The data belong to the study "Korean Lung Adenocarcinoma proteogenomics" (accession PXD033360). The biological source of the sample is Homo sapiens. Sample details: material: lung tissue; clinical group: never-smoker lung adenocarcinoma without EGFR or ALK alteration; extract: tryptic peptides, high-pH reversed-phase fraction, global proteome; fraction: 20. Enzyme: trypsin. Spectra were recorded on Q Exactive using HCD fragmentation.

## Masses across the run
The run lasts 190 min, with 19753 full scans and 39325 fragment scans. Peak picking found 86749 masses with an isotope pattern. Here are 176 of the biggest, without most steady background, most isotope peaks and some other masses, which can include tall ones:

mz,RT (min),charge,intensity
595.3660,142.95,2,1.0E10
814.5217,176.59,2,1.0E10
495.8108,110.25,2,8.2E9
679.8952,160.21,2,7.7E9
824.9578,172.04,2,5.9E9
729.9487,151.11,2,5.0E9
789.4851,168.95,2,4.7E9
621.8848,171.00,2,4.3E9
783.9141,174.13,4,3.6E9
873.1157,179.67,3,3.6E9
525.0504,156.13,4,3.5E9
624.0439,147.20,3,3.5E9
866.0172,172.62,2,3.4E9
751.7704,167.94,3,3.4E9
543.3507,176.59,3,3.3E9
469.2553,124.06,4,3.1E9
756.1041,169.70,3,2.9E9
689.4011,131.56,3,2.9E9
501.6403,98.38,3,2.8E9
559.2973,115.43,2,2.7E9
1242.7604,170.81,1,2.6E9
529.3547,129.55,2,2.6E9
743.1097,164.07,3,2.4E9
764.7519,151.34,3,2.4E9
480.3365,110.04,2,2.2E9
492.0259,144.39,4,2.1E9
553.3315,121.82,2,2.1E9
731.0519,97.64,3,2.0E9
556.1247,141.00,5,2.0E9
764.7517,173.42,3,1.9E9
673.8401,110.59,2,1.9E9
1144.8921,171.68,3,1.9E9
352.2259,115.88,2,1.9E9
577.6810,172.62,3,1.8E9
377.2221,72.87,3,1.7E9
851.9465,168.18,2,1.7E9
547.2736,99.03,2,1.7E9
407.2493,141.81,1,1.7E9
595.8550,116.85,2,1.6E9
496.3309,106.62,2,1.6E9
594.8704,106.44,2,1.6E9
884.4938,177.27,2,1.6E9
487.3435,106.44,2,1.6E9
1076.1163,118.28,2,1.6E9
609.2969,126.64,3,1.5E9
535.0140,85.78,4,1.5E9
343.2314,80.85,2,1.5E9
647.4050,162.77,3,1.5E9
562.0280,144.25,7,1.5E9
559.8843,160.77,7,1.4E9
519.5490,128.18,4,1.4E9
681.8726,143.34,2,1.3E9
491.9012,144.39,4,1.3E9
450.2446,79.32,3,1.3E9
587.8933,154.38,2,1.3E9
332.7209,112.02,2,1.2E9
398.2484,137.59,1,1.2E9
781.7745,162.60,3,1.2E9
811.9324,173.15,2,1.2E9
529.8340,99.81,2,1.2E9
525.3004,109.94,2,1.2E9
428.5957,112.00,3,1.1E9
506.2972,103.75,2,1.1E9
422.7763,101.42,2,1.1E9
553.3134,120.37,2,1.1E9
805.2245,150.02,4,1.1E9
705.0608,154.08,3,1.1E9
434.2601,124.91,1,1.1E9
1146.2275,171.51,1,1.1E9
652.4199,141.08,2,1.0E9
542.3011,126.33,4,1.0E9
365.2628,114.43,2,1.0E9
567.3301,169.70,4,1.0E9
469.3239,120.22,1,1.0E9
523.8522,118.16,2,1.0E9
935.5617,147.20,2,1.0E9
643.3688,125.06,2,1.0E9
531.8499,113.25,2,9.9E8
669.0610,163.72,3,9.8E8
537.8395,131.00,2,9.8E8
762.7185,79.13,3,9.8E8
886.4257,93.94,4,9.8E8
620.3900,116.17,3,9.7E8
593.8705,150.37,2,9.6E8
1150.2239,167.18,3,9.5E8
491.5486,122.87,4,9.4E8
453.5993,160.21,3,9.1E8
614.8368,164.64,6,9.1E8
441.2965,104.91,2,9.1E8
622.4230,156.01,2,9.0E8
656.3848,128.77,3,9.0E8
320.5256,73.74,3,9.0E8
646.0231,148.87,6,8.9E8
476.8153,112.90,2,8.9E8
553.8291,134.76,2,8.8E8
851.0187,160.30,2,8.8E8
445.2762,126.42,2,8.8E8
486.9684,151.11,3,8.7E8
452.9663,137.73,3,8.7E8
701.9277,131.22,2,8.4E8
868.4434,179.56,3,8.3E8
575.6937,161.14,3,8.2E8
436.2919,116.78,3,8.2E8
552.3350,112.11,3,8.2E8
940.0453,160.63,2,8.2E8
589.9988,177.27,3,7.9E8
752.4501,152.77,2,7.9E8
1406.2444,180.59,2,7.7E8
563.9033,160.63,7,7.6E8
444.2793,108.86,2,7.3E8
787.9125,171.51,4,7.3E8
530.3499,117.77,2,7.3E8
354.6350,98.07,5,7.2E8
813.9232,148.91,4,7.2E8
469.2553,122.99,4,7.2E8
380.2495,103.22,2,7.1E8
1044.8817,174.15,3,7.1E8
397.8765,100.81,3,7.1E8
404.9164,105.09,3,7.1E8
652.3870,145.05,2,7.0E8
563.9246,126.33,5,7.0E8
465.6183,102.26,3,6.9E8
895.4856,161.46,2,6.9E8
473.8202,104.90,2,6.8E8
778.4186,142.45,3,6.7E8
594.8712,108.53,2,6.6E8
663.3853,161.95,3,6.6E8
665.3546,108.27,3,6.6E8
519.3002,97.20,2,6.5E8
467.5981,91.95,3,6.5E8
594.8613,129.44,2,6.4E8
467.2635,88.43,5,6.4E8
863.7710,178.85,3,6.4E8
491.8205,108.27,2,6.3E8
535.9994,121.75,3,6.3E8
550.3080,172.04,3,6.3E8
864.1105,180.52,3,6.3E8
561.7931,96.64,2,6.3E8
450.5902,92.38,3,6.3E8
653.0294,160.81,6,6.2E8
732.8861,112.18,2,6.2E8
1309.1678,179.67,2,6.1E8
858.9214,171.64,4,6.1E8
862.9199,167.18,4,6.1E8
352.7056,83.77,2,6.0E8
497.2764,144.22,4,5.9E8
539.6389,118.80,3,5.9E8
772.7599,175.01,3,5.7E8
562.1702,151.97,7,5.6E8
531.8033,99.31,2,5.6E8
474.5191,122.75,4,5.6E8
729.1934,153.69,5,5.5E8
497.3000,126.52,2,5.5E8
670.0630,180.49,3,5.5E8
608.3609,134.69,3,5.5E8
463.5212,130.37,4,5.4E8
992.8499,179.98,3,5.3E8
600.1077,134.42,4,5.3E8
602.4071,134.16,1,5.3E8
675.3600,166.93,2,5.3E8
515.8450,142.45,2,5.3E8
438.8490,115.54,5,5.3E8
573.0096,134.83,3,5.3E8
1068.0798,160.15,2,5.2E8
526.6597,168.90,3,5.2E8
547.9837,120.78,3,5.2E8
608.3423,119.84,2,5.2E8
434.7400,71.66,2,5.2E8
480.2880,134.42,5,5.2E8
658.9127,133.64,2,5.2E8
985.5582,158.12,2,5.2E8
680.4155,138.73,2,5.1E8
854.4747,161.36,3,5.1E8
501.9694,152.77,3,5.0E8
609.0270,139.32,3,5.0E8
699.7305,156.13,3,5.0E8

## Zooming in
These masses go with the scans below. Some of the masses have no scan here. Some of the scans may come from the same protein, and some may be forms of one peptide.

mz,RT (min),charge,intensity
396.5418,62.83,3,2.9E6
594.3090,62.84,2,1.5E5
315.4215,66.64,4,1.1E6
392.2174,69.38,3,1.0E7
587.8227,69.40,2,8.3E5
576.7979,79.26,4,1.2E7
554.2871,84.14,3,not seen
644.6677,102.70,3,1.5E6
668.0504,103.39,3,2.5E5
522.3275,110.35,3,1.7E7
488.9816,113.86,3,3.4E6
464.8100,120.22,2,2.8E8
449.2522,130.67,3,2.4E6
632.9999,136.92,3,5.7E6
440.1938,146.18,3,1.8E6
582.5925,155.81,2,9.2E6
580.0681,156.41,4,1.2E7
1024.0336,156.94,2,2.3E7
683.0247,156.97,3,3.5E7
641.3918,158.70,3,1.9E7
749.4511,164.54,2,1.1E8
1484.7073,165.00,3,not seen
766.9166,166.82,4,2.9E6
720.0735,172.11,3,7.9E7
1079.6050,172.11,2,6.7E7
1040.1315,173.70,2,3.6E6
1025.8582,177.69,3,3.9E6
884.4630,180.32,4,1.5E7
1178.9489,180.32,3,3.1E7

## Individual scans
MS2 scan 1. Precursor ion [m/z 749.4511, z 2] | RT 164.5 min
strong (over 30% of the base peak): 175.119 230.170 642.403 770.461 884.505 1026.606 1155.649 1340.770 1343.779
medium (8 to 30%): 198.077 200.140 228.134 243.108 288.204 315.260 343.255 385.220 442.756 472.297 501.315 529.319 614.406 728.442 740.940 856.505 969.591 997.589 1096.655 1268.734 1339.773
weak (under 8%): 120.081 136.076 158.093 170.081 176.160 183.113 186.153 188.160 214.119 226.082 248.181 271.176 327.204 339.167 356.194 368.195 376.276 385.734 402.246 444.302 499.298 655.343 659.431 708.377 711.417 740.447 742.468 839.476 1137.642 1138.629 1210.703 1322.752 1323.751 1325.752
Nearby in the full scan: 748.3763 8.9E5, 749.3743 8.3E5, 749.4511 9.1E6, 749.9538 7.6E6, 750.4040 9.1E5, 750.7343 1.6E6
Hits:
  (tmt)-IEGLQNLVNLR (0.99)
Protein: Protein phosphatase 1 regulatory subunit 7 (PPP1R7, Q15435)
Labelled peaks:
m/z 158.09: y1-NH3
m/z 175.12: y1
m/z 200.14: internal NL-CO
m/z 214.12: internal VN
m/z 228.13: internal NL
m/z 230.17: cleaved tag
m/z 243.11: internal QN
m/z 271.18: y2-NH3
m/z 288.20: y2
m/z 315.26: a1
m/z 327.20: internal NLV
m/z 343.26: b1
m/z 356.19: internal LQN
m/z 385.22: y3-NH3
m/z 402.25: y3
m/z 444.30: a2
m/z 472.30: b2
m/z 501.32: y4
m/z 529.32: b3
m/z 614.41: a4
m/z 642.40: b4
m/z 711.42: y6-NH3
m/z 728.44: y6
m/z 740.45: prec-H2O^2+
m/z 740.94: prec-NH3^2+
m/z 742.47: a5
m/z 770.46: b5
m/z 839.48: y7-NH3
m/z 856.51: y7
m/z 884.51: b6
m/z 969.59: y8
m/z 997.59: b7
m/z 1026.61: y9
m/z 1096.66: b8
m/z 1137.64: y10-H2O
m/z 1138.63: y10-NH3
m/z 1155.65: y10
m/z 1210.70: b9

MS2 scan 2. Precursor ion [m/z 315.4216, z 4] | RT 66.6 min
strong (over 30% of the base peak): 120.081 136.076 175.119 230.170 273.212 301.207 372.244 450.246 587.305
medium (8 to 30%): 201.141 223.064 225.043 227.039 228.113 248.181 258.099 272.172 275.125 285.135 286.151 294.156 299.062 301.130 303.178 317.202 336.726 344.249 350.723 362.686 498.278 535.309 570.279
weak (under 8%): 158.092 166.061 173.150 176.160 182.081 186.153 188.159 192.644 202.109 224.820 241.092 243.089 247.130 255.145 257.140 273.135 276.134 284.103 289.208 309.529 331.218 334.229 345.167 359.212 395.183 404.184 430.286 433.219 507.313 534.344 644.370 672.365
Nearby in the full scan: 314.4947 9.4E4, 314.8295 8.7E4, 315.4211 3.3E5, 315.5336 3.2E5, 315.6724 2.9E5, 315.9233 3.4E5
Hits:
  (tmt)-AAYHHFQR (0.99)
Protein: Histone deacetylase complex subunit SAP130 (SAP130, Q9H0E3)
Labelled peaks:
m/z 120.08: imm(F)
m/z 136.08: imm(Y)
m/z 158.09: y1-NH3
m/z 175.12: y1
m/z 230.17: cleaved tag
m/z 247.13: internal HH-CO
m/z 257.14: internal HF-CO
m/z 273.14: internal YH-CO
m/z 273.21: a1
m/z 275.13: internal HH
m/z 276.13: internal FQ
m/z 285.14: internal HF
m/z 286.15: y2-NH3
m/z 294.16: y4^2+
m/z 301.13: internal YH
m/z 301.21: b1
m/z 303.18: y2
m/z 344.25: a2
m/z 362.69: y5^2+
m/z 372.24: b2
m/z 433.22: y3-NH3
m/z 450.25: y3
m/z 507.31: a3
m/z 535.31: b3
m/z 570.28: y4-NH3
m/z 587.31: y4
m/z 644.37: a4
m/z 672.37: b4

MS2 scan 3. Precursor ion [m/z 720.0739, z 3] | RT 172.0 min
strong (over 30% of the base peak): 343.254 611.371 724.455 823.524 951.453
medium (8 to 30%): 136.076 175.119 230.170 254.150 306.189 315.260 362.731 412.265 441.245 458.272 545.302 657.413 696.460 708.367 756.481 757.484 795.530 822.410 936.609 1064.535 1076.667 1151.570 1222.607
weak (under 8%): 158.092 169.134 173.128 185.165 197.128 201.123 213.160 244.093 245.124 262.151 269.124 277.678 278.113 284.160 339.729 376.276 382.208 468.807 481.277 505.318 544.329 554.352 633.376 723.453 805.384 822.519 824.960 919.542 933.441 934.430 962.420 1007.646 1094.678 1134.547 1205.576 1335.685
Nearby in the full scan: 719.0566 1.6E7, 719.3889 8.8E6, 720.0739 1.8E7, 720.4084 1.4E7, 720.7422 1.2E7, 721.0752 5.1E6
Hits:
  (tmt)-LPNGLVIASLENYSPVSR (0.99)
Protein: Cytochrome b-c1 complex subunit 2, mitochondrial (UQCRC2, P22695)
Labelled peaks:
m/z 136.08: imm(Y)
m/z 158.09: y1-NH3
m/z 169.13: internal PV-CO
m/z 173.13: internal SL-CO
m/z 175.12: y1
m/z 185.17: internal LV-CO
m/z 197.13: internal PV
m/z 201.12: internal SL
m/z 213.16: internal LV
m/z 230.17: cleaved tag
m/z 244.09: internal EN
m/z 245.12: y2-NH3
m/z 262.15: y2
m/z 269.12: internal PNG
m/z 278.11: internal NY
m/z 284.16: internal SPV
m/z 315.26: a1
m/z 343.25: b1
m/z 382.21: internal PNGL
m/z 441.25: y4-NH3
m/z 458.27: y4
m/z 481.28: internal PNGLV
m/z 545.30: y5
m/z 554.35: b3
m/z 611.37: b4
m/z 696.46: a5
m/z 708.37: y6
m/z 724.46: b5
m/z 795.53: a6
m/z 805.38: y7-NH3
m/z 822.41: y7
m/z 823.52: b6
m/z 933.44: y8-H2O
m/z 934.43: y8-NH3
m/z 936.61: b7
m/z 951.45: y8
m/z 1007.65: b8
m/z 1064.54: y9
m/z 1076.67: b9-H2O
m/z 1094.68: b9
m/z 1134.55: y10-NH3
m/z 1151.57: y10
m/z 1205.58: y11-NH3
m/z 1222.61: y11
m/z 1335.69: y12

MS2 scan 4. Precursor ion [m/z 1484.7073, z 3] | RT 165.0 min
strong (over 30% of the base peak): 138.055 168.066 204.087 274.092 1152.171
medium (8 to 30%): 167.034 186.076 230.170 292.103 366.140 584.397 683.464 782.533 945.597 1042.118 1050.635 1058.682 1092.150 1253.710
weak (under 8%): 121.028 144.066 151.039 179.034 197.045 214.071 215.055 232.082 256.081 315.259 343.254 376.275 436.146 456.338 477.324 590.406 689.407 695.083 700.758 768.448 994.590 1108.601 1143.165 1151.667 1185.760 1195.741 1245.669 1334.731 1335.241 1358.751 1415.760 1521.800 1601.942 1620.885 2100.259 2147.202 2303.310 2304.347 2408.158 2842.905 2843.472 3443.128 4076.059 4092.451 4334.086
Hits:
  (tmt)-LLQVVYLHSNNITK(tmt) carrying about 2352 Da of N-glycan of unsettled composition (0.90)
Protein: Biglycan (BGN, P21810)
Labelled peaks:
m/z 138.06: ox HexNAc fragment
m/z 144.07: ox HexNAc fragment
m/z 168.07: ox HexNAc-2H2O
m/z 186.08: ox HexNAc-H2O
m/z 204.09: ox HexNAc
m/z 230.17: cleaved tag
m/z 274.09: ox NeuAc-H2O
m/z 292.10: ox NeuAc
m/z 315.26: a1
m/z 343.25: b1
m/z 366.14: ox HexHexNAc
m/z 376.28: y1
m/z 456.34: b2
m/z 477.32: y2
m/z 584.40: b3
m/z 590.41: y3
m/z 683.46: b4
m/z 700.76: Y0^3+
m/z 768.45: Y1^3+
m/z 782.53: b5
m/z 945.60: b6
m/z 1050.64: Y0^2+
m/z 1058.68: b7
m/z 1152.17: Y1^2+
m/z 1195.74: b8
m/z 1253.71: Y2^2+
m/z 1334.73: Y3^2+
m/z 1335.24: Y3^2+ iso1
m/z 1415.76: Y4^2+
m/z 2100.26: Y0

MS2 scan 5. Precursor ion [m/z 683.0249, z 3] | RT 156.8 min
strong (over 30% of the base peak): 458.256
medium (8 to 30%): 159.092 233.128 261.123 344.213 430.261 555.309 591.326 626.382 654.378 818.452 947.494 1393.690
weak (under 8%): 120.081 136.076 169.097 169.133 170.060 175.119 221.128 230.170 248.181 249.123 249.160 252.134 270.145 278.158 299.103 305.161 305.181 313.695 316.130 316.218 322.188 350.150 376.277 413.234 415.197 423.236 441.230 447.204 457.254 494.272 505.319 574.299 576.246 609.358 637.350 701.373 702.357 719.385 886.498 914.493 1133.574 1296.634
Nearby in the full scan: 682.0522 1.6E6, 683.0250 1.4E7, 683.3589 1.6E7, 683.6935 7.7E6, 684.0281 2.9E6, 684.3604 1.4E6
Hits:
  (tmt)-NNPVPYWEVQPATFR (0.99)
Protein: Biglycan (BGN, P21810)
Labelled peaks:
m/z 120.08: imm(F)
m/z 136.08: imm(Y)
m/z 159.09: imm(W)
m/z 169.10: internal PA
m/z 175.12: y1
m/z 221.13: internal TF-CO
m/z 230.17: cleaved tag
m/z 233.13: internal PY-CO
m/z 249.12: internal TF
m/z 252.13: internal PAT-H2O
m/z 261.12: internal PY
m/z 270.15: internal PAT
m/z 305.16: y2-NH3
m/z 316.13: internal WE
m/z 316.22: a1
m/z 322.19: y2
m/z 344.21: b1
m/z 350.15: internal YW
m/z 415.20: internal WEV
m/z 423.24: y3
m/z 430.26: a2
m/z 441.23: b2-NH3
m/z 447.20: internal PYW
m/z 458.26: b2
m/z 494.27: y4
m/z 555.31: b3
m/z 574.30: y5-NH3
m/z 576.25: internal PYWE
m/z 591.33: y5
m/z 626.38: a4
m/z 637.35: b4-NH3
m/z 654.38: b4
m/z 701.37: y6-H2O
m/z 702.36: y6-NH3
m/z 719.39: y6
m/z 818.45: y7
m/z 886.50: a6
m/z 914.49: b6
m/z 947.49: y8
m/z 1133.57: y9
m/z 1296.63: y10
m/z 1393.69: y11

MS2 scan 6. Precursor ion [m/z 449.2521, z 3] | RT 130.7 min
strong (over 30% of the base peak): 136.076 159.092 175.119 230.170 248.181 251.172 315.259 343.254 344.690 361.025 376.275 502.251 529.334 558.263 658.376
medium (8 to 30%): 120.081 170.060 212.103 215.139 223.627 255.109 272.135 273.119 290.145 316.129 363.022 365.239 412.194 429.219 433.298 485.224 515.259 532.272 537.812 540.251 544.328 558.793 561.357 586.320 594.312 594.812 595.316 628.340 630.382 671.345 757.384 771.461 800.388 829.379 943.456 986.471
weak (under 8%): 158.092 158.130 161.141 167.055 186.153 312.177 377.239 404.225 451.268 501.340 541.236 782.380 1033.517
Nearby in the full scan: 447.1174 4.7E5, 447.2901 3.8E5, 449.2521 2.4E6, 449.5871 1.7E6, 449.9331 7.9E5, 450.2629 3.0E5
Hits:
  (tmt)-LWELERDR (0.99)
Protein: General transcription factor IIH subunit 4 (GTF2H4, Q92759)
Labelled peaks:
m/z 158.09: y1-NH3
m/z 159.09: imm(W)
m/z 175.12: y1
m/z 223.63: y3^2+
m/z 230.17: cleaved tag
m/z 272.14: y2-H2O
m/z 273.12: y2-NH3
m/z 290.15: y2
m/z 315.26: a1
m/z 316.13: internal WE
m/z 343.25: b1
m/z 344.69: y5^2+
m/z 429.22: y3-NH3
m/z 501.34: a2
m/z 502.25: y7^2+
m/z 529.33: b2
m/z 558.26: y4-NH3
m/z 586.32: b7^2+
m/z 630.38: a3
m/z 658.38: b3
m/z 671.35: y5-NH3
m/z 771.46: b4
m/z 800.39: y6-NH3
m/z 986.47: y7-NH3

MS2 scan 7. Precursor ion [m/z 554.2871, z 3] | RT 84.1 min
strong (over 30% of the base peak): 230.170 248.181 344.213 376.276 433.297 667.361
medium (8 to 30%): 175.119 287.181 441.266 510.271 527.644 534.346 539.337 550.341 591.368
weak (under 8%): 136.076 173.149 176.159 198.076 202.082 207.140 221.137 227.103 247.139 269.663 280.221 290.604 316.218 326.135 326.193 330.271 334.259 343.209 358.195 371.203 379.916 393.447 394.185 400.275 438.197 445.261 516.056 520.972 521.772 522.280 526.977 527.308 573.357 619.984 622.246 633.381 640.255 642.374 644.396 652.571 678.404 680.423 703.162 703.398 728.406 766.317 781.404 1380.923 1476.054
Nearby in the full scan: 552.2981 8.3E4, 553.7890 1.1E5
Hits:
  (tmt)-NPPENSDSGTGK(tmt) (0.99)
Protein: Eukaryotic translation initiation factor 5 (EIF5, P55010)
Labelled peaks:
m/z 202.08: internal NS
m/z 227.10: internal PE
m/z 230.17: cleaved tag
m/z 287.18: y4-H2O^2+
m/z 316.22: a1
m/z 344.21: b1
m/z 376.28: y1
m/z 433.30: y2
m/z 438.20: internal PPEN
m/z 441.27: b2
m/z 534.35: y3
m/z 573.36: y4-H2O
m/z 591.37: y4
m/z 640.26: internal PPENSD
m/z 667.36: b4
m/z 678.40: y5
m/z 781.40: b5

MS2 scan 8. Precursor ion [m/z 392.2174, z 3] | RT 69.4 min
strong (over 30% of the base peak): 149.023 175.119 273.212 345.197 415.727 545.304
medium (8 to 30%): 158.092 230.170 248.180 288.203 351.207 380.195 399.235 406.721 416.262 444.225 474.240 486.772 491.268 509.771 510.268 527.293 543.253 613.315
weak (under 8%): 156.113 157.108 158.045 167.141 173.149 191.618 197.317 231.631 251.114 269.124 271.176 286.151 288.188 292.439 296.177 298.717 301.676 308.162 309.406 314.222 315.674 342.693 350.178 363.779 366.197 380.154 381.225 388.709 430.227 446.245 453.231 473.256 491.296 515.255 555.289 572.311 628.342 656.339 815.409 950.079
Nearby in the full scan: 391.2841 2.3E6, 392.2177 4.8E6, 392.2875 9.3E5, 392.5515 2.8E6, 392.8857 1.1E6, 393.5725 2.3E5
Hits:
  (tmt)-DEREQLR (0.99)
Protein: E3 ubiquitin-protein ligase TRIM21 (TRIM21, P19474)
Labelled peaks:
m/z 157.11: y1-H2O
m/z 158.09: y1-NH3
m/z 175.12: y1
m/z 230.17: cleaved tag
m/z 271.18: y2-NH3
m/z 286.15: internal ER
m/z 288.20: y2
m/z 315.67: b3^2+
m/z 342.69: y5-NH3^2+
m/z 345.20: b1
m/z 351.21: y5^2+
m/z 380.20: b4^2+
m/z 399.24: y3-NH3
m/z 406.72: y6-H2O^2+
m/z 415.73: y6^2+
m/z 416.26: y3
m/z 444.23: b5^2+
m/z 446.25: a2
m/z 474.24: b2
m/z 527.29: y4-H2O
m/z 543.25: internal EREQ
m/z 545.30: y4
m/z 613.32: b3-NH3

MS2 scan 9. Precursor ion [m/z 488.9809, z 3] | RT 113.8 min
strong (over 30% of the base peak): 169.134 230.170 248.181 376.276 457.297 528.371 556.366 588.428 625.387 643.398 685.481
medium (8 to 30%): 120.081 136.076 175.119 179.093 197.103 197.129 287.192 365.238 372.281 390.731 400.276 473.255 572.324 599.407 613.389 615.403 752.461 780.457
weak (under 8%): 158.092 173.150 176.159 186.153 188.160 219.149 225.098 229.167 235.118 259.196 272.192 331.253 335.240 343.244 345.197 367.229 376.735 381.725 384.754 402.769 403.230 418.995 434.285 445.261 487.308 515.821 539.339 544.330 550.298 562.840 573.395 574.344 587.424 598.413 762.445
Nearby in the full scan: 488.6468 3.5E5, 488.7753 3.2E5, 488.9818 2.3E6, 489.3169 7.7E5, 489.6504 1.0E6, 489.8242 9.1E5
Hits:
  (tmt)-GLGVSHPVLK(tmt) (0.99)
Protein: Cytochrome b-c1 complex subunit 2, mitochondrial (UQCRC2, P22695)
Labelled peaks:
m/z 169.13: internal PV-CO
m/z 197.10: internal SH-CO
m/z 197.13: internal PV
m/z 225.10: internal SH
m/z 230.17: cleaved tag
m/z 235.12: internal HP
m/z 259.20: a1
m/z 287.19: b1
m/z 343.24: y4^2+
m/z 372.28: a2
m/z 376.28: y1
m/z 381.73: b6-H2O^2+
m/z 390.73: b6^2+
m/z 400.28: b2
m/z 457.30: b3
m/z 528.37: a4
m/z 556.37: b4
m/z 588.43: y3
m/z 615.40: a5
m/z 625.39: b5-H2O
m/z 643.40: b5
m/z 685.48: y4
m/z 752.46: a6
m/z 762.45: b6-H2O
m/z 780.46: b6

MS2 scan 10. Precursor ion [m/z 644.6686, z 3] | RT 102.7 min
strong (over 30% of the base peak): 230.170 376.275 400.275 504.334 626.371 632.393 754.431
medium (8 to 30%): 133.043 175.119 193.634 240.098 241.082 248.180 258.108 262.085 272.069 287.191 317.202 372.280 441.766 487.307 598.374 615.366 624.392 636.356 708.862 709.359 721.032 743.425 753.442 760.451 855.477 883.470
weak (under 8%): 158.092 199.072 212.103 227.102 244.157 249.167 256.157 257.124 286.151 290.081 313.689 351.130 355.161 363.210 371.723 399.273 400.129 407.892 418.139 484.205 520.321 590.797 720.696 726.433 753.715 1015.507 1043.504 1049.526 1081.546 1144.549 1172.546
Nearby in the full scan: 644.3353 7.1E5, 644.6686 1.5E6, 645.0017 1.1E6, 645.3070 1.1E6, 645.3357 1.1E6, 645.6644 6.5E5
Hits:
  (tmt)-GLPEQEC(cam)EQQQK(tmt) (0.99)
Protein: Involucrin (IVL, P07476)
Labelled peaks:
m/z 133.04: imm(C(cam))
m/z 227.10: internal PE
m/z 230.17: cleaved tag
m/z 240.10: internal EQ-H2O
m/z 244.16: y2-NH3^2+
m/z 257.12: internal QQ
m/z 258.11: internal EQ
m/z 262.09: internal EC(cam)-CO
m/z 272.07: internal EC(cam)-H2O
m/z 287.19: b1
m/z 290.08: internal EC(cam)
m/z 355.16: internal PEQ
m/z 372.28: a2
m/z 376.28: y1
m/z 400.13: internal QEC(cam)-H2O
m/z 400.28: b2
m/z 418.14: internal QEC(cam)
m/z 484.21: internal PEQE
m/z 487.31: y2-NH3
m/z 504.33: y2
m/z 598.37: a4
m/z 615.37: y3-NH3
m/z 626.37: b4
m/z 632.39: y3
m/z 726.43: a5
m/z 743.43: y4-NH3
m/z 754.43: b5
m/z 760.45: y4
m/z 855.48: a6
m/z 883.47: b6
m/z 1015.51: a7
m/z 1043.50: b7
m/z 1049.53: y6
m/z 1144.55: a8
m/z 1172.55: b8

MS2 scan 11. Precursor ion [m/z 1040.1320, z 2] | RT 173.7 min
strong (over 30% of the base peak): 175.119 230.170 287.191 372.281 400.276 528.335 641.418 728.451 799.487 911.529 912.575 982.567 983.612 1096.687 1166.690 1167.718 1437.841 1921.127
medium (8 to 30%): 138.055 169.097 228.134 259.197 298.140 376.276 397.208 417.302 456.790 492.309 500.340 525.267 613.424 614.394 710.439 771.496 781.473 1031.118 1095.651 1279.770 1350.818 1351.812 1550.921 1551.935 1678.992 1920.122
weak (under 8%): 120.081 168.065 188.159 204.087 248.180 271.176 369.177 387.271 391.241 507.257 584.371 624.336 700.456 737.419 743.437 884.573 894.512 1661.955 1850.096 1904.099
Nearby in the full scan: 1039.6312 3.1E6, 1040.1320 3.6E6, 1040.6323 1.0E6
Hits:
  (tmt)-GLQLSALALAPAEVQVLR picked at isotope +1 (0.99)
Protein: Metal transporter CNNM3 (CNNM3, Q8NE01)
Labelled peaks:
m/z 169.10: internal AP
m/z 175.12: y1
m/z 228.13: internal VQ
m/z 230.17: cleaved tag
m/z 259.20: a1
m/z 271.18: y2-NH3
m/z 287.19: b1
m/z 298.14: internal PAE
m/z 369.18: internal APAE
m/z 372.28: a2
m/z 387.27: y3
m/z 397.21: internal PAEV
m/z 400.28: b2
m/z 500.34: a3
m/z 525.27: internal PAEVQ
m/z 528.34: b3
m/z 613.42: a4
m/z 614.39: y5
m/z 624.34: internal PAEVQV
m/z 641.42: b4
m/z 700.46: a5
m/z 710.44: b5-H2O
m/z 728.45: b5
m/z 743.44: y6
m/z 771.50: a6
m/z 781.47: b6-H2O
m/z 799.49: b6
m/z 884.57: a7
m/z 894.51: y8-NH3
m/z 911.53: y8
m/z 912.58: b7
m/z 982.57: y9
m/z 983.61: b8
m/z 1031.12: prec-NH3^2+
m/z 1095.65: y10
m/z 1096.69: b9
m/z 1166.69: y11
m/z 1279.77: y12
m/z 1350.82: y13
m/z 1351.81: y13 iso1
m/z 1437.84: y14
m/z 1550.92: y15
m/z 1551.94: y15 iso1
m/z 1661.96: y16-NH3
m/z 1678.99: y16

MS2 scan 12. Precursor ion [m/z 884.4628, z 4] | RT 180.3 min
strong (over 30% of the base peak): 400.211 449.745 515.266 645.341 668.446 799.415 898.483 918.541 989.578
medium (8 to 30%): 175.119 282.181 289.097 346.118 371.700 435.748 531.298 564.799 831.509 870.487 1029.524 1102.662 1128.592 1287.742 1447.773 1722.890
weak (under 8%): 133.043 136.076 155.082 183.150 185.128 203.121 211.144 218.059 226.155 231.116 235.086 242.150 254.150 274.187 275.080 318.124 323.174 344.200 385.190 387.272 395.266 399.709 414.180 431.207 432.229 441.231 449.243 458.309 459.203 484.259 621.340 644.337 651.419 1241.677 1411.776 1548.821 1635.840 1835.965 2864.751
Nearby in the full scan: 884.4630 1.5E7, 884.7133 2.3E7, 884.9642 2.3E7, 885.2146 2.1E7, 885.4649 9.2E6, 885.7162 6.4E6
Hits:
  (tmt)-DSVNPGVMVLLGC(cam)GALSSTC(cam)GQLASYPLALVR (0.99)
Protein: Mitochondrial adenyl nucleotide antiporter SLC25A24 (SLC25A24, Q6NUK1)
Labelled peaks:
m/z 133.04: imm(C(cam))
m/z 136.08: imm(Y)
m/z 155.08: internal PG
m/z 175.12: y1
m/z 183.15: internal PL-CO
m/z 185.13: internal AL
m/z 203.12: internal VM-CO
m/z 211.14: internal PL
m/z 218.06: internal GC(cam)
m/z 231.12: internal VM
m/z 242.15: internal QL
m/z 254.15: internal PGV
m/z 274.19: y2
m/z 275.08: internal GC(cam)G
m/z 282.18: internal PLA
m/z 289.10: internal C(cam)GA
m/z 344.20: internal MVL
m/z 346.12: internal C(cam)GQ
m/z 385.19: internal PGVM
m/z 387.27: y3
m/z 395.27: internal PLAL
m/z 432.23: b2
m/z 458.31: y4
m/z 459.20: internal C(cam)GQL
m/z 484.26: internal PGVMV
m/z 531.30: b3
m/z 645.34: b4
m/z 651.42: y6-NH3
m/z 668.45: y6
m/z 799.42: b6
m/z 831.51: y7
m/z 870.49: a7
m/z 898.48: b7
m/z 918.54: y8
m/z 989.58: y9
m/z 1029.52: b8
m/z 1102.66: y10
m/z 1128.59: b9
m/z 1241.68: b10
m/z 1287.74: y12
m/z 1411.78: b12
m/z 1447.77: y13
m/z 1548.82: y14
m/z 1635.84: y15
m/z 1722.89: y16
m/z 1835.97: y17

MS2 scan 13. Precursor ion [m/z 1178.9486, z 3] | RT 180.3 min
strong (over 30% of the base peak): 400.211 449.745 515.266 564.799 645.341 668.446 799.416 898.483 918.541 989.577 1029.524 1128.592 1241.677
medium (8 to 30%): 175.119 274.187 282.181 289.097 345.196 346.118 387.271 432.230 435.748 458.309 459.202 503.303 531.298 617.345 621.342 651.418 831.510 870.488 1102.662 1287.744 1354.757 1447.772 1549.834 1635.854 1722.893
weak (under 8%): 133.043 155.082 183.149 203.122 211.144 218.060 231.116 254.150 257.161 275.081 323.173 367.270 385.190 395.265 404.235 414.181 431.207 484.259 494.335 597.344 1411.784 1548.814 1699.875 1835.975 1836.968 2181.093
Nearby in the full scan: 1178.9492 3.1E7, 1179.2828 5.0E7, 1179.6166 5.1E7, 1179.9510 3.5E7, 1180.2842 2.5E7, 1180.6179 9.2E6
Same neutral mass as scan 12, at another charge and at about the same time. The peaks in common include scan 12's y9, y10, y12, y13, y14, y15, y16 and y17.
Hits:
  (tmt)-DSVNPGVMVLLGC(cam)GALSSTC(cam)GQLASYPLALVR (0.99)
Protein: Mitochondrial adenyl nucleotide antiporter SLC25A24 (SLC25A24, Q6NUK1)
Labelled peaks:
m/z 133.04: imm(C(cam))
m/z 155.08: internal PG
m/z 175.12: y1
m/z 183.15: internal PL-CO
m/z 203.12: internal VM-CO
m/z 211.14: internal PL
m/z 218.06: internal GC(cam)
m/z 231.12: internal VM
m/z 254.15: internal PGV
m/z 257.16: y2-NH3
m/z 274.19: y2
m/z 275.08: internal GC(cam)G
m/z 282.18: internal PLA
m/z 289.10: internal C(cam)GA
m/z 345.20: b1
m/z 346.12: internal C(cam)GQ
m/z 385.19: internal PGVM
m/z 387.27: y3
m/z 395.27: internal PLAL
m/z 404.24: a2
m/z 432.23: b2
m/z 458.31: y4
m/z 459.20: internal C(cam)GQL
m/z 484.26: internal PGVMV
m/z 494.34: internal PLALV
m/z 503.30: a3
m/z 531.30: b3
m/z 597.34: internal PGVMVL
m/z 617.35: a4
m/z 645.34: b4
m/z 651.42: y6-NH3
m/z 668.45: y6
m/z 799.42: b6
m/z 831.51: y7
m/z 870.49: a7
m/z 898.48: b7
m/z 918.54: y8
m/z 989.58: y9
m/z 1029.52: b8
m/z 1102.66: y10
m/z 1128.59: b9
m/z 1241.68: b10
m/z 1287.74: y12
m/z 1354.76: b11
m/z 1411.78: b12
m/z 1447.77: y13
m/z 1548.81: y14
m/z 1635.85: y15
m/z 1699.88: b15
m/z 1722.89: y16
m/z 1835.98: y17
m/z 1836.97: y17 iso1
m/z 2181.09: y21

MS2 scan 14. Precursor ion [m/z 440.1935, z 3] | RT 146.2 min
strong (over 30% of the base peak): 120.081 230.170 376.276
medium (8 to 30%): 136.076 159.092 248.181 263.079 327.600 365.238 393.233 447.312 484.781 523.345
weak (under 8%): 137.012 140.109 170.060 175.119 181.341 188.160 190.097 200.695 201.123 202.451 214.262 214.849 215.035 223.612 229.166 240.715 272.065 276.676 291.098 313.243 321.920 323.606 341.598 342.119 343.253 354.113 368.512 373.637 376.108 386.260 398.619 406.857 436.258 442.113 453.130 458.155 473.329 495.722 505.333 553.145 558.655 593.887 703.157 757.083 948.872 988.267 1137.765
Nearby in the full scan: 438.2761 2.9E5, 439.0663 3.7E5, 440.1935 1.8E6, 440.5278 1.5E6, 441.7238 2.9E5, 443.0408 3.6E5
Hits: no peptide assigned

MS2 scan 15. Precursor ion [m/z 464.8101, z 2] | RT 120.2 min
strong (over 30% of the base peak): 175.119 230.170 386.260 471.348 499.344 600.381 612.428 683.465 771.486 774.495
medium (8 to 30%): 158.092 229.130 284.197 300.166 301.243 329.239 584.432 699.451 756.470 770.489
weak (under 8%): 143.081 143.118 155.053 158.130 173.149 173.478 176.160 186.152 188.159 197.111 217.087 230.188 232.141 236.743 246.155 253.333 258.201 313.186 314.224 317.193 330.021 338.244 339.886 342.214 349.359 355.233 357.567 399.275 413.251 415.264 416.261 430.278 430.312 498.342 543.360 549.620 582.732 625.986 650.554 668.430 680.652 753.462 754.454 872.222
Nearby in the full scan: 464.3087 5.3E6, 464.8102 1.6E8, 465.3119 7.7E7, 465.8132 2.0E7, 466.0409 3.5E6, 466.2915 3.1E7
Hits:
  (tmt)-VGLIAAR (0.99)
Protein: Large ribosomal subunit protein uL2 (RPL8, P62917)
Labelled peaks:
m/z 143.08: internal AA
m/z 158.09: y1-NH3
m/z 175.12: y1
m/z 229.13: y2-NH3
m/z 230.17: cleaved tag
m/z 246.16: y2
m/z 284.20: internal GLI
m/z 300.17: y3-NH3
m/z 301.24: a1
m/z 317.19: y3
m/z 329.24: b1
m/z 355.23: internal GLIA
m/z 386.26: b2
m/z 413.25: y4-NH3
m/z 430.28: y4
m/z 471.35: a3
m/z 499.34: b3
m/z 543.36: y5
m/z 584.43: a4
m/z 600.38: y6
m/z 612.43: b4
m/z 683.47: b5

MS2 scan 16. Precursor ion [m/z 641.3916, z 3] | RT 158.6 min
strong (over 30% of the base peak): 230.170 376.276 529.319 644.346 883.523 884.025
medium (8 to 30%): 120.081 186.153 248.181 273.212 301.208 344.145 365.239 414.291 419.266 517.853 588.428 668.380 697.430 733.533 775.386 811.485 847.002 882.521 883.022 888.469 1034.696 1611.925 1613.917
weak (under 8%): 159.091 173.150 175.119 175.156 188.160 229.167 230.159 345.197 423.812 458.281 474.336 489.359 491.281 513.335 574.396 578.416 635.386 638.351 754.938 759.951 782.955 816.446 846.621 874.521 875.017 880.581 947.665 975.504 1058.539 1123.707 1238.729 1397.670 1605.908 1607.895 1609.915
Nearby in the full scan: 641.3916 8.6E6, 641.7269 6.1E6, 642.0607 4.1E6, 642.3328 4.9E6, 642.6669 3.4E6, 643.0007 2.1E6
Hits:
  (tmt)-ALDDMISTLK(tmt)K(tmt) (0.99)
Protein: T-complex protein 1 subunit gamma (CCT3, P49368)
Labelled peaks:
m/z 230.17: cleaved tag
m/z 273.21: a1
m/z 301.21: b1
m/z 344.15: internal LDD
m/z 376.28: y1
m/z 414.29: b2
m/z 423.81: y3^2+
m/z 474.34: y4^2+
m/z 517.85: y5^2+
m/z 529.32: b3
m/z 574.40: y6^2+
m/z 635.39: prec-H2O^3+
m/z 644.35: b4
m/z 697.43: y8^2+
m/z 733.53: y2
m/z 754.94: y9^2+
m/z 775.39: b5
m/z 811.49: y10^2+
m/z 846.62: y3
m/z 888.47: b6
m/z 947.67: y4
m/z 975.50: b7
m/z 1034.70: y5
m/z 1058.54: b8-H2O

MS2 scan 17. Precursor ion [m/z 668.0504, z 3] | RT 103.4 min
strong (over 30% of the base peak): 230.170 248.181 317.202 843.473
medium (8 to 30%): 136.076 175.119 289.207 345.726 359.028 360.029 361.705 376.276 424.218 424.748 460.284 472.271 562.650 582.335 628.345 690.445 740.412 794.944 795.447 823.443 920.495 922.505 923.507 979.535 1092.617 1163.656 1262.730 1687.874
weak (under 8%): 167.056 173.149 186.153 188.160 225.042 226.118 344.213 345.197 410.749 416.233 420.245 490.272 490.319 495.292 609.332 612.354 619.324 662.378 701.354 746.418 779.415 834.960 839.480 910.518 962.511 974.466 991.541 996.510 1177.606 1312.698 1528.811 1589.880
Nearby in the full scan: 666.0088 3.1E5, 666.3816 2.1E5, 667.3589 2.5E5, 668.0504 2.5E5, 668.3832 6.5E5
Hits:
  (tmt)-SPPTQVAISSDSARK(tmt) (0.99)
Protein: Coiled-coil domain-containing protein 9B (CCDC9B, Q6ZUT6)
Labelled peaks:
m/z 230.17: cleaved tag
m/z 289.21: a1
m/z 317.20: b1
m/z 345.73: y4^2+
m/z 376.28: y1
m/z 424.22: internal PPTQ
m/z 490.27: y7^2+
m/z 562.65: y14^3+
m/z 582.34: y9^2+
m/z 612.35: b4
m/z 662.38: prec-NH3^3+
m/z 690.45: y4
m/z 740.41: b5
m/z 746.42: y12^2+
m/z 794.94: y13^2+
m/z 795.45: y13^2+ iso1
m/z 834.96: y14-NH3^2+
m/z 839.48: b6
m/z 843.47: y14^2+
m/z 910.52: b7
m/z 962.51: y7-NH3
m/z 979.54: y7
m/z 1092.62: y8
m/z 1163.66: y9
m/z 1262.73: y10
m/z 1312.70: b11

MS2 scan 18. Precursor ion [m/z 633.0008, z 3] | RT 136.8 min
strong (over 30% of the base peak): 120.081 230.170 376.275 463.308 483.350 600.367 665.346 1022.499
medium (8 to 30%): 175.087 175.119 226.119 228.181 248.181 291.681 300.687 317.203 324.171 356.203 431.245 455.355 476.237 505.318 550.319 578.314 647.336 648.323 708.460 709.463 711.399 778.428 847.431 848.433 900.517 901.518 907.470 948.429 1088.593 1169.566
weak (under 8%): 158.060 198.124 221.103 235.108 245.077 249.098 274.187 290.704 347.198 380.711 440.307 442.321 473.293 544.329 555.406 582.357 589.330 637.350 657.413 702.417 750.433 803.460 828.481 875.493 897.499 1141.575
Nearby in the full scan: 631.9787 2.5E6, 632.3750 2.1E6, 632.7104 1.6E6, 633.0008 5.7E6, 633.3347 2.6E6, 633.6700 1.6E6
Hits:
  (tmt)-SNFSLEDFQHSK(tmt) (0.99)
Protein: 3-keto-steroid reductase/17-beta-hydroxysteroid dehydrogenase 7 (HSD17B7, P56937)
Labelled peaks:
m/z 120.08: imm(F)
m/z 230.17: cleaved tag
m/z 235.11: internal FS
m/z 245.08: internal ED
m/z 291.68: y3-H2O^2+
m/z 300.69: y3^2+
m/z 317.20: b1
m/z 356.20: y4-NH3^2+
m/z 376.28: y1
m/z 431.25: b2
m/z 463.31: y2
m/z 550.32: a3
m/z 578.31: b3
m/z 582.36: y3-H2O
m/z 600.37: y3
m/z 637.35: a4
m/z 647.34: b4-H2O
m/z 648.32: b4-NH3
m/z 665.35: b4
m/z 711.40: y4-NH3
m/z 750.43: a5
m/z 778.43: b5
m/z 875.49: y5
m/z 907.47: b6
m/z 1022.50: b7
m/z 1141.58: a8
m/z 1169.57: b8

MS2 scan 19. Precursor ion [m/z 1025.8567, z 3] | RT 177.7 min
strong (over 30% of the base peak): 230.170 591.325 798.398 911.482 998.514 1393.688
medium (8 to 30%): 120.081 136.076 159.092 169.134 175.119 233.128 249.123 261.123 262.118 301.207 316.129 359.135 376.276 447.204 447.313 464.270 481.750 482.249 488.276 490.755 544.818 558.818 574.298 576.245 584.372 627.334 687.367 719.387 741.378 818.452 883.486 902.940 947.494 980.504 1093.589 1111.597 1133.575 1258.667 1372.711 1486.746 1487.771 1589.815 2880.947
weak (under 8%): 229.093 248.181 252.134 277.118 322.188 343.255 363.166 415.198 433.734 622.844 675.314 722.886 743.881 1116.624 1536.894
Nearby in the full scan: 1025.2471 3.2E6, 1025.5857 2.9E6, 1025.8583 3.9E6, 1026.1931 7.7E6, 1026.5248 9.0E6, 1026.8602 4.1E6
Relative to scan 5, the neutral mass is about 1028.50 Da heavier. Shared peaks include that scan's y1, y2, y5, y6, y7, y8, y9 and y11. Moved by the same mass: that scan's b1 to 1372.71 (b10 here), b2 to 1486.75 (b11 here).
Hits:
  (tmt)-AYYNGISLFNNPVPYWEVQPATFR (0.99)
Protein: Biglycan (BGN, P21810)
Labelled peaks:
m/z 120.08: imm(F)
m/z 136.08: imm(Y)
m/z 159.09: imm(W)
m/z 175.12: y1
m/z 229.09: internal NN
m/z 230.17: cleaved tag
m/z 233.13: internal PY-CO
m/z 249.12: internal TF
m/z 261.12: internal PY
m/z 262.12: internal FN
m/z 301.21: b1
m/z 316.13: internal WE
m/z 322.19: y2
m/z 415.20: internal WEV
m/z 447.20: internal PYW
m/z 464.27: b2
m/z 574.30: y5-NH3
m/z 576.25: internal PYWE
m/z 591.33: y5
m/z 627.33: b3
m/z 675.31: internal PYWEV
m/z 719.39: y6
m/z 741.38: b4
m/z 798.40: b5
m/z 818.45: y7
m/z 883.49: a6
m/z 911.48: b6
m/z 947.49: y8
m/z 980.50: b7-H2O
m/z 998.51: b7
m/z 1093.59: b8-H2O
m/z 1111.60: b8
m/z 1133.58: y9
m/z 1258.67: b9
m/z 1372.71: b10
m/z 1393.69: y11
m/z 1486.75: b11
m/z 1589.82: y13

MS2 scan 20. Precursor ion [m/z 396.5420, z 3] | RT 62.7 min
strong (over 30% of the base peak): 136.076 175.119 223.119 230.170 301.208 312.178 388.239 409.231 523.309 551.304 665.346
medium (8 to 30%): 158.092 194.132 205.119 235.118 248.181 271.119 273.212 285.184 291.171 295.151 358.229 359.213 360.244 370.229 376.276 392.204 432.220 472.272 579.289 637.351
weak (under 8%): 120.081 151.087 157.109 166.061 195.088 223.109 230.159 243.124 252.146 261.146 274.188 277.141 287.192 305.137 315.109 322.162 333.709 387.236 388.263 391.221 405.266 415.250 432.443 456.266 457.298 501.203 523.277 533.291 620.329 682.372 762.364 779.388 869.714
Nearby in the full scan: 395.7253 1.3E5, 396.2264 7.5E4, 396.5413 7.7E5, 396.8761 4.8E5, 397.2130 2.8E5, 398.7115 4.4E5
Hits:
  (tmt)-ASYNNPHR (0.99)
Protein: UV excision repair protein RAD23 homolog A (RAD23A, P54725)
Labelled peaks:
m/z 136.08: imm(Y)
m/z 157.11: y1-H2O
m/z 158.09: y1-NH3
m/z 175.12: y1
m/z 205.12: y3^2+
m/z 230.17: cleaved tag
m/z 235.12: internal PH
m/z 273.21: a1
m/z 295.15: y2-NH3
m/z 301.21: b1
m/z 312.18: y2
m/z 360.24: a2
m/z 370.23: b2-H2O
m/z 388.24: b2
m/z 391.22: y3-H2O
m/z 392.20: y3-NH3
m/z 409.23: y3
m/z 523.28: y4
m/z 523.31: a3
m/z 533.29: b3-H2O
m/z 551.30: b3
m/z 637.35: a4
m/z 665.35: b4
m/z 762.36: b5-NH3
m/z 779.39: b5

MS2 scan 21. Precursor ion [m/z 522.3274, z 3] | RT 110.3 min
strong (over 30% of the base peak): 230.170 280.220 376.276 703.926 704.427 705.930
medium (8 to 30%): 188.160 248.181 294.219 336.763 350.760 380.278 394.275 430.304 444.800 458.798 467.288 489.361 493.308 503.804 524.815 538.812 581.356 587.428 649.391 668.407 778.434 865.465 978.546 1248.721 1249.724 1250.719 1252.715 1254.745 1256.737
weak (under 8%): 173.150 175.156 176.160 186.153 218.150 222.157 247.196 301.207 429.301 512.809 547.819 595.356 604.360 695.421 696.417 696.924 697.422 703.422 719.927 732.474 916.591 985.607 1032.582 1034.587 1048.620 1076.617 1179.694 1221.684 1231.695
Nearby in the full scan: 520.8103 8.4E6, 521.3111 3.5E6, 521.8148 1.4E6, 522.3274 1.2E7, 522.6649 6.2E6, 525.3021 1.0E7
Hits:
  (tmt)-K(tmt)LSEC(cam)LK(tmt) (0.99)
Protein: Apoptosis regulator BAX (BAX, Q07812)
Labelled peaks:
m/z 230.17: cleaved tag
m/z 294.22: b1^2+
m/z 350.76: b2^2+
m/z 376.28: y1
m/z 394.28: b3^2+
m/z 458.80: b4^2+
m/z 489.36: y2
m/z 538.81: b5^2+
m/z 587.43: b1
m/z 595.36: b6^2+
m/z 649.39: y3
m/z 778.43: y4
m/z 865.47: y5
m/z 916.59: b4
m/z 978.55: y6
m/z 1048.62: a5
m/z 1076.62: b5

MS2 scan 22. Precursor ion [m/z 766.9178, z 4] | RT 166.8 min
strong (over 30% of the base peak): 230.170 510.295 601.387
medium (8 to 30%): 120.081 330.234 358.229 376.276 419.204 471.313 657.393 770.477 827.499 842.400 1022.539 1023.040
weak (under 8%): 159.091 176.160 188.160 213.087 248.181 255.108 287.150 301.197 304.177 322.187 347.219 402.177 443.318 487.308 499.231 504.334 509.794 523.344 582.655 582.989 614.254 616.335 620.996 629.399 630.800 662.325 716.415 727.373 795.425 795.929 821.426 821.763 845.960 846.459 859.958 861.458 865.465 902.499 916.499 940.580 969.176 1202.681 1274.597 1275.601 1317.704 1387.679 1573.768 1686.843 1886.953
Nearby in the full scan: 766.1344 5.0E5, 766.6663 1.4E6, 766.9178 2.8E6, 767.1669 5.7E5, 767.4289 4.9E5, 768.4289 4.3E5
Hits:
  (tmt)-QIWLGLFDDRSSAIPDFRDPQK(tmt) picked at isotope +2 (0.99)
Protein: Arf-GAP domain and FG repeat-containing protein 1 (AGFG1, P52594)
Labelled peaks:
m/z 120.08: imm(F)
m/z 159.09: imm(W)
m/z 213.09: internal PD
m/z 230.17: cleaved tag
m/z 301.20: y3^2+
m/z 304.18: internal FR
m/z 330.23: a1
m/z 358.23: b1
m/z 376.28: y1
m/z 419.20: internal DFR
m/z 443.32: a2
m/z 471.31: b2
m/z 487.31: y2-NH3
m/z 504.33: y2
m/z 510.30: y6^2+
m/z 582.66: y13^3+
m/z 582.99: y13^3+ iso1
m/z 601.39: y3
m/z 616.34: y8^2+
m/z 621.00: y14^3+
m/z 629.40: a3
m/z 657.39: b3
m/z 716.42: y4
m/z 770.48: b4
m/z 795.43: y12^2+
m/z 795.93: y12^2+ iso1
m/z 821.43: b19^3+
m/z 821.76: b19^3+ iso1
m/z 827.50: b5
m/z 859.96: b13^2+
m/z 916.50: b14^2+
m/z 940.58: b6
m/z 1022.54: b16^2+
m/z 1023.04: b16^2+ iso1
m/z 1202.68: b8
m/z 1317.70: b9

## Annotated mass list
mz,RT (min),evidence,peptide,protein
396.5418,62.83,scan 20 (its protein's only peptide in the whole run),(tmt)-ASYNNPHR,RAD23A (rests on one peptide)
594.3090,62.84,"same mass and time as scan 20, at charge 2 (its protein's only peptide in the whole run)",(tmt)-ASYNNPHR,RAD23A (rests on one peptide)
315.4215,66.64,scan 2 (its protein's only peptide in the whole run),(tmt)-AAYHHFQR,SAP130 (rests on one peptide)
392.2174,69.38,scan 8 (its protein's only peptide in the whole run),(tmt)-DEREQLR,TRIM21 (rests on one peptide)
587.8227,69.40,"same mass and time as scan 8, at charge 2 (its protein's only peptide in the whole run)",(tmt)-DEREQLR,TRIM21 (rests on one peptide)
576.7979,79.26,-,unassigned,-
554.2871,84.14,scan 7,(tmt)-NPPENSDSGTGK(tmt),EIF5
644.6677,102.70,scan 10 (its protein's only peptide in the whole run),(tmt)-GLPEQEC(cam)EQQQK(tmt),IVL (rests on one peptide)
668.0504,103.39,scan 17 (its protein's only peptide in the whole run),(tmt)-SPPTQVAISSDSARK(tmt),CCDC9B (rests on one peptide)
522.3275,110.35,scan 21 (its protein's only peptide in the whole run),(tmt)-K(tmt)LSEC(cam)LK(tmt),BAX (rests on one peptide)
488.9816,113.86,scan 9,(tmt)-GLGVSHPVLK(tmt),UQCRC2
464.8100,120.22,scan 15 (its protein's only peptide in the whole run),(tmt)-VGLIAAR,RPL8 (rests on one peptide)
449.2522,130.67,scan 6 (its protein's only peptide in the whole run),(tmt)-LWELERDR,GTF2H4 (rests on one peptide)
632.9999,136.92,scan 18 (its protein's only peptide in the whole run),(tmt)-SNFSLEDFQHSK(tmt),HSD17B7 (rests on one peptide)
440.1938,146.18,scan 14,unassigned,-
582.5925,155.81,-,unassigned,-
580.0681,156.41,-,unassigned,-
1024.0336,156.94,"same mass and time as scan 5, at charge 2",(tmt)-NNPVPYWEVQPATFR,BGN
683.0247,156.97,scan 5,(tmt)-NNPVPYWEVQPATFR,BGN
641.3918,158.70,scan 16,(tmt)-ALDDMISTLK(tmt)K(tmt),CCT3
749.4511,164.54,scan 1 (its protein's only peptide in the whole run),(tmt)-IEGLQNLVNLR,PPP1R7 (rests on one peptide)
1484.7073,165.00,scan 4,(tmt)-LLQVVYLHSNNITK(tmt) carrying about 2352 Da of N-glycan of unsettled composition,BGN
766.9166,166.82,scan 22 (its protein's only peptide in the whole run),(tmt)-QIWLGLFDDRSSAIPDFRDPQK(tmt) picked at isotope +2,AGFG1 (rests on one peptide)
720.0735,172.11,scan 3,(tmt)-LPNGLVIASLENYSPVSR,UQCRC2
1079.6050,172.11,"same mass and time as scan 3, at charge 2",(tmt)-LPNGLVIASLENYSPVSR,UQCRC2
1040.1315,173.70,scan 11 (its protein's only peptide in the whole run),(tmt)-GLQLSALALAPAEVQVLR picked at isotope +1,CNNM3 (rests on one peptide)
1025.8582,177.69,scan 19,(tmt)-AYYNGISLFNNPVPYWEVQPATFR,BGN
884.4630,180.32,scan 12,(tmt)-DSVNPGVMVLLGC(cam)GALSSTC(cam)GQLASYPLALVR,SLC25A24
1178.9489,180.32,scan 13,(tmt)-DSVNPGVMVLLGC(cam)GALSSTC(cam)GQLASYPLALVR,SLC25A24

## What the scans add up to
- Scans 3 and 9: 2 peptides of Cytochrome b-c1 complex subunit 2, mitochondrial (UQCRC2, P22695). These scans cover residues 43-60 and 222-231 of its 453 residues.
- Scans 4, 5 and 19: 3 peptides of Biglycan (BGN, P21810). These scans cover residues 301-314 and 330-353 of its 368 residues.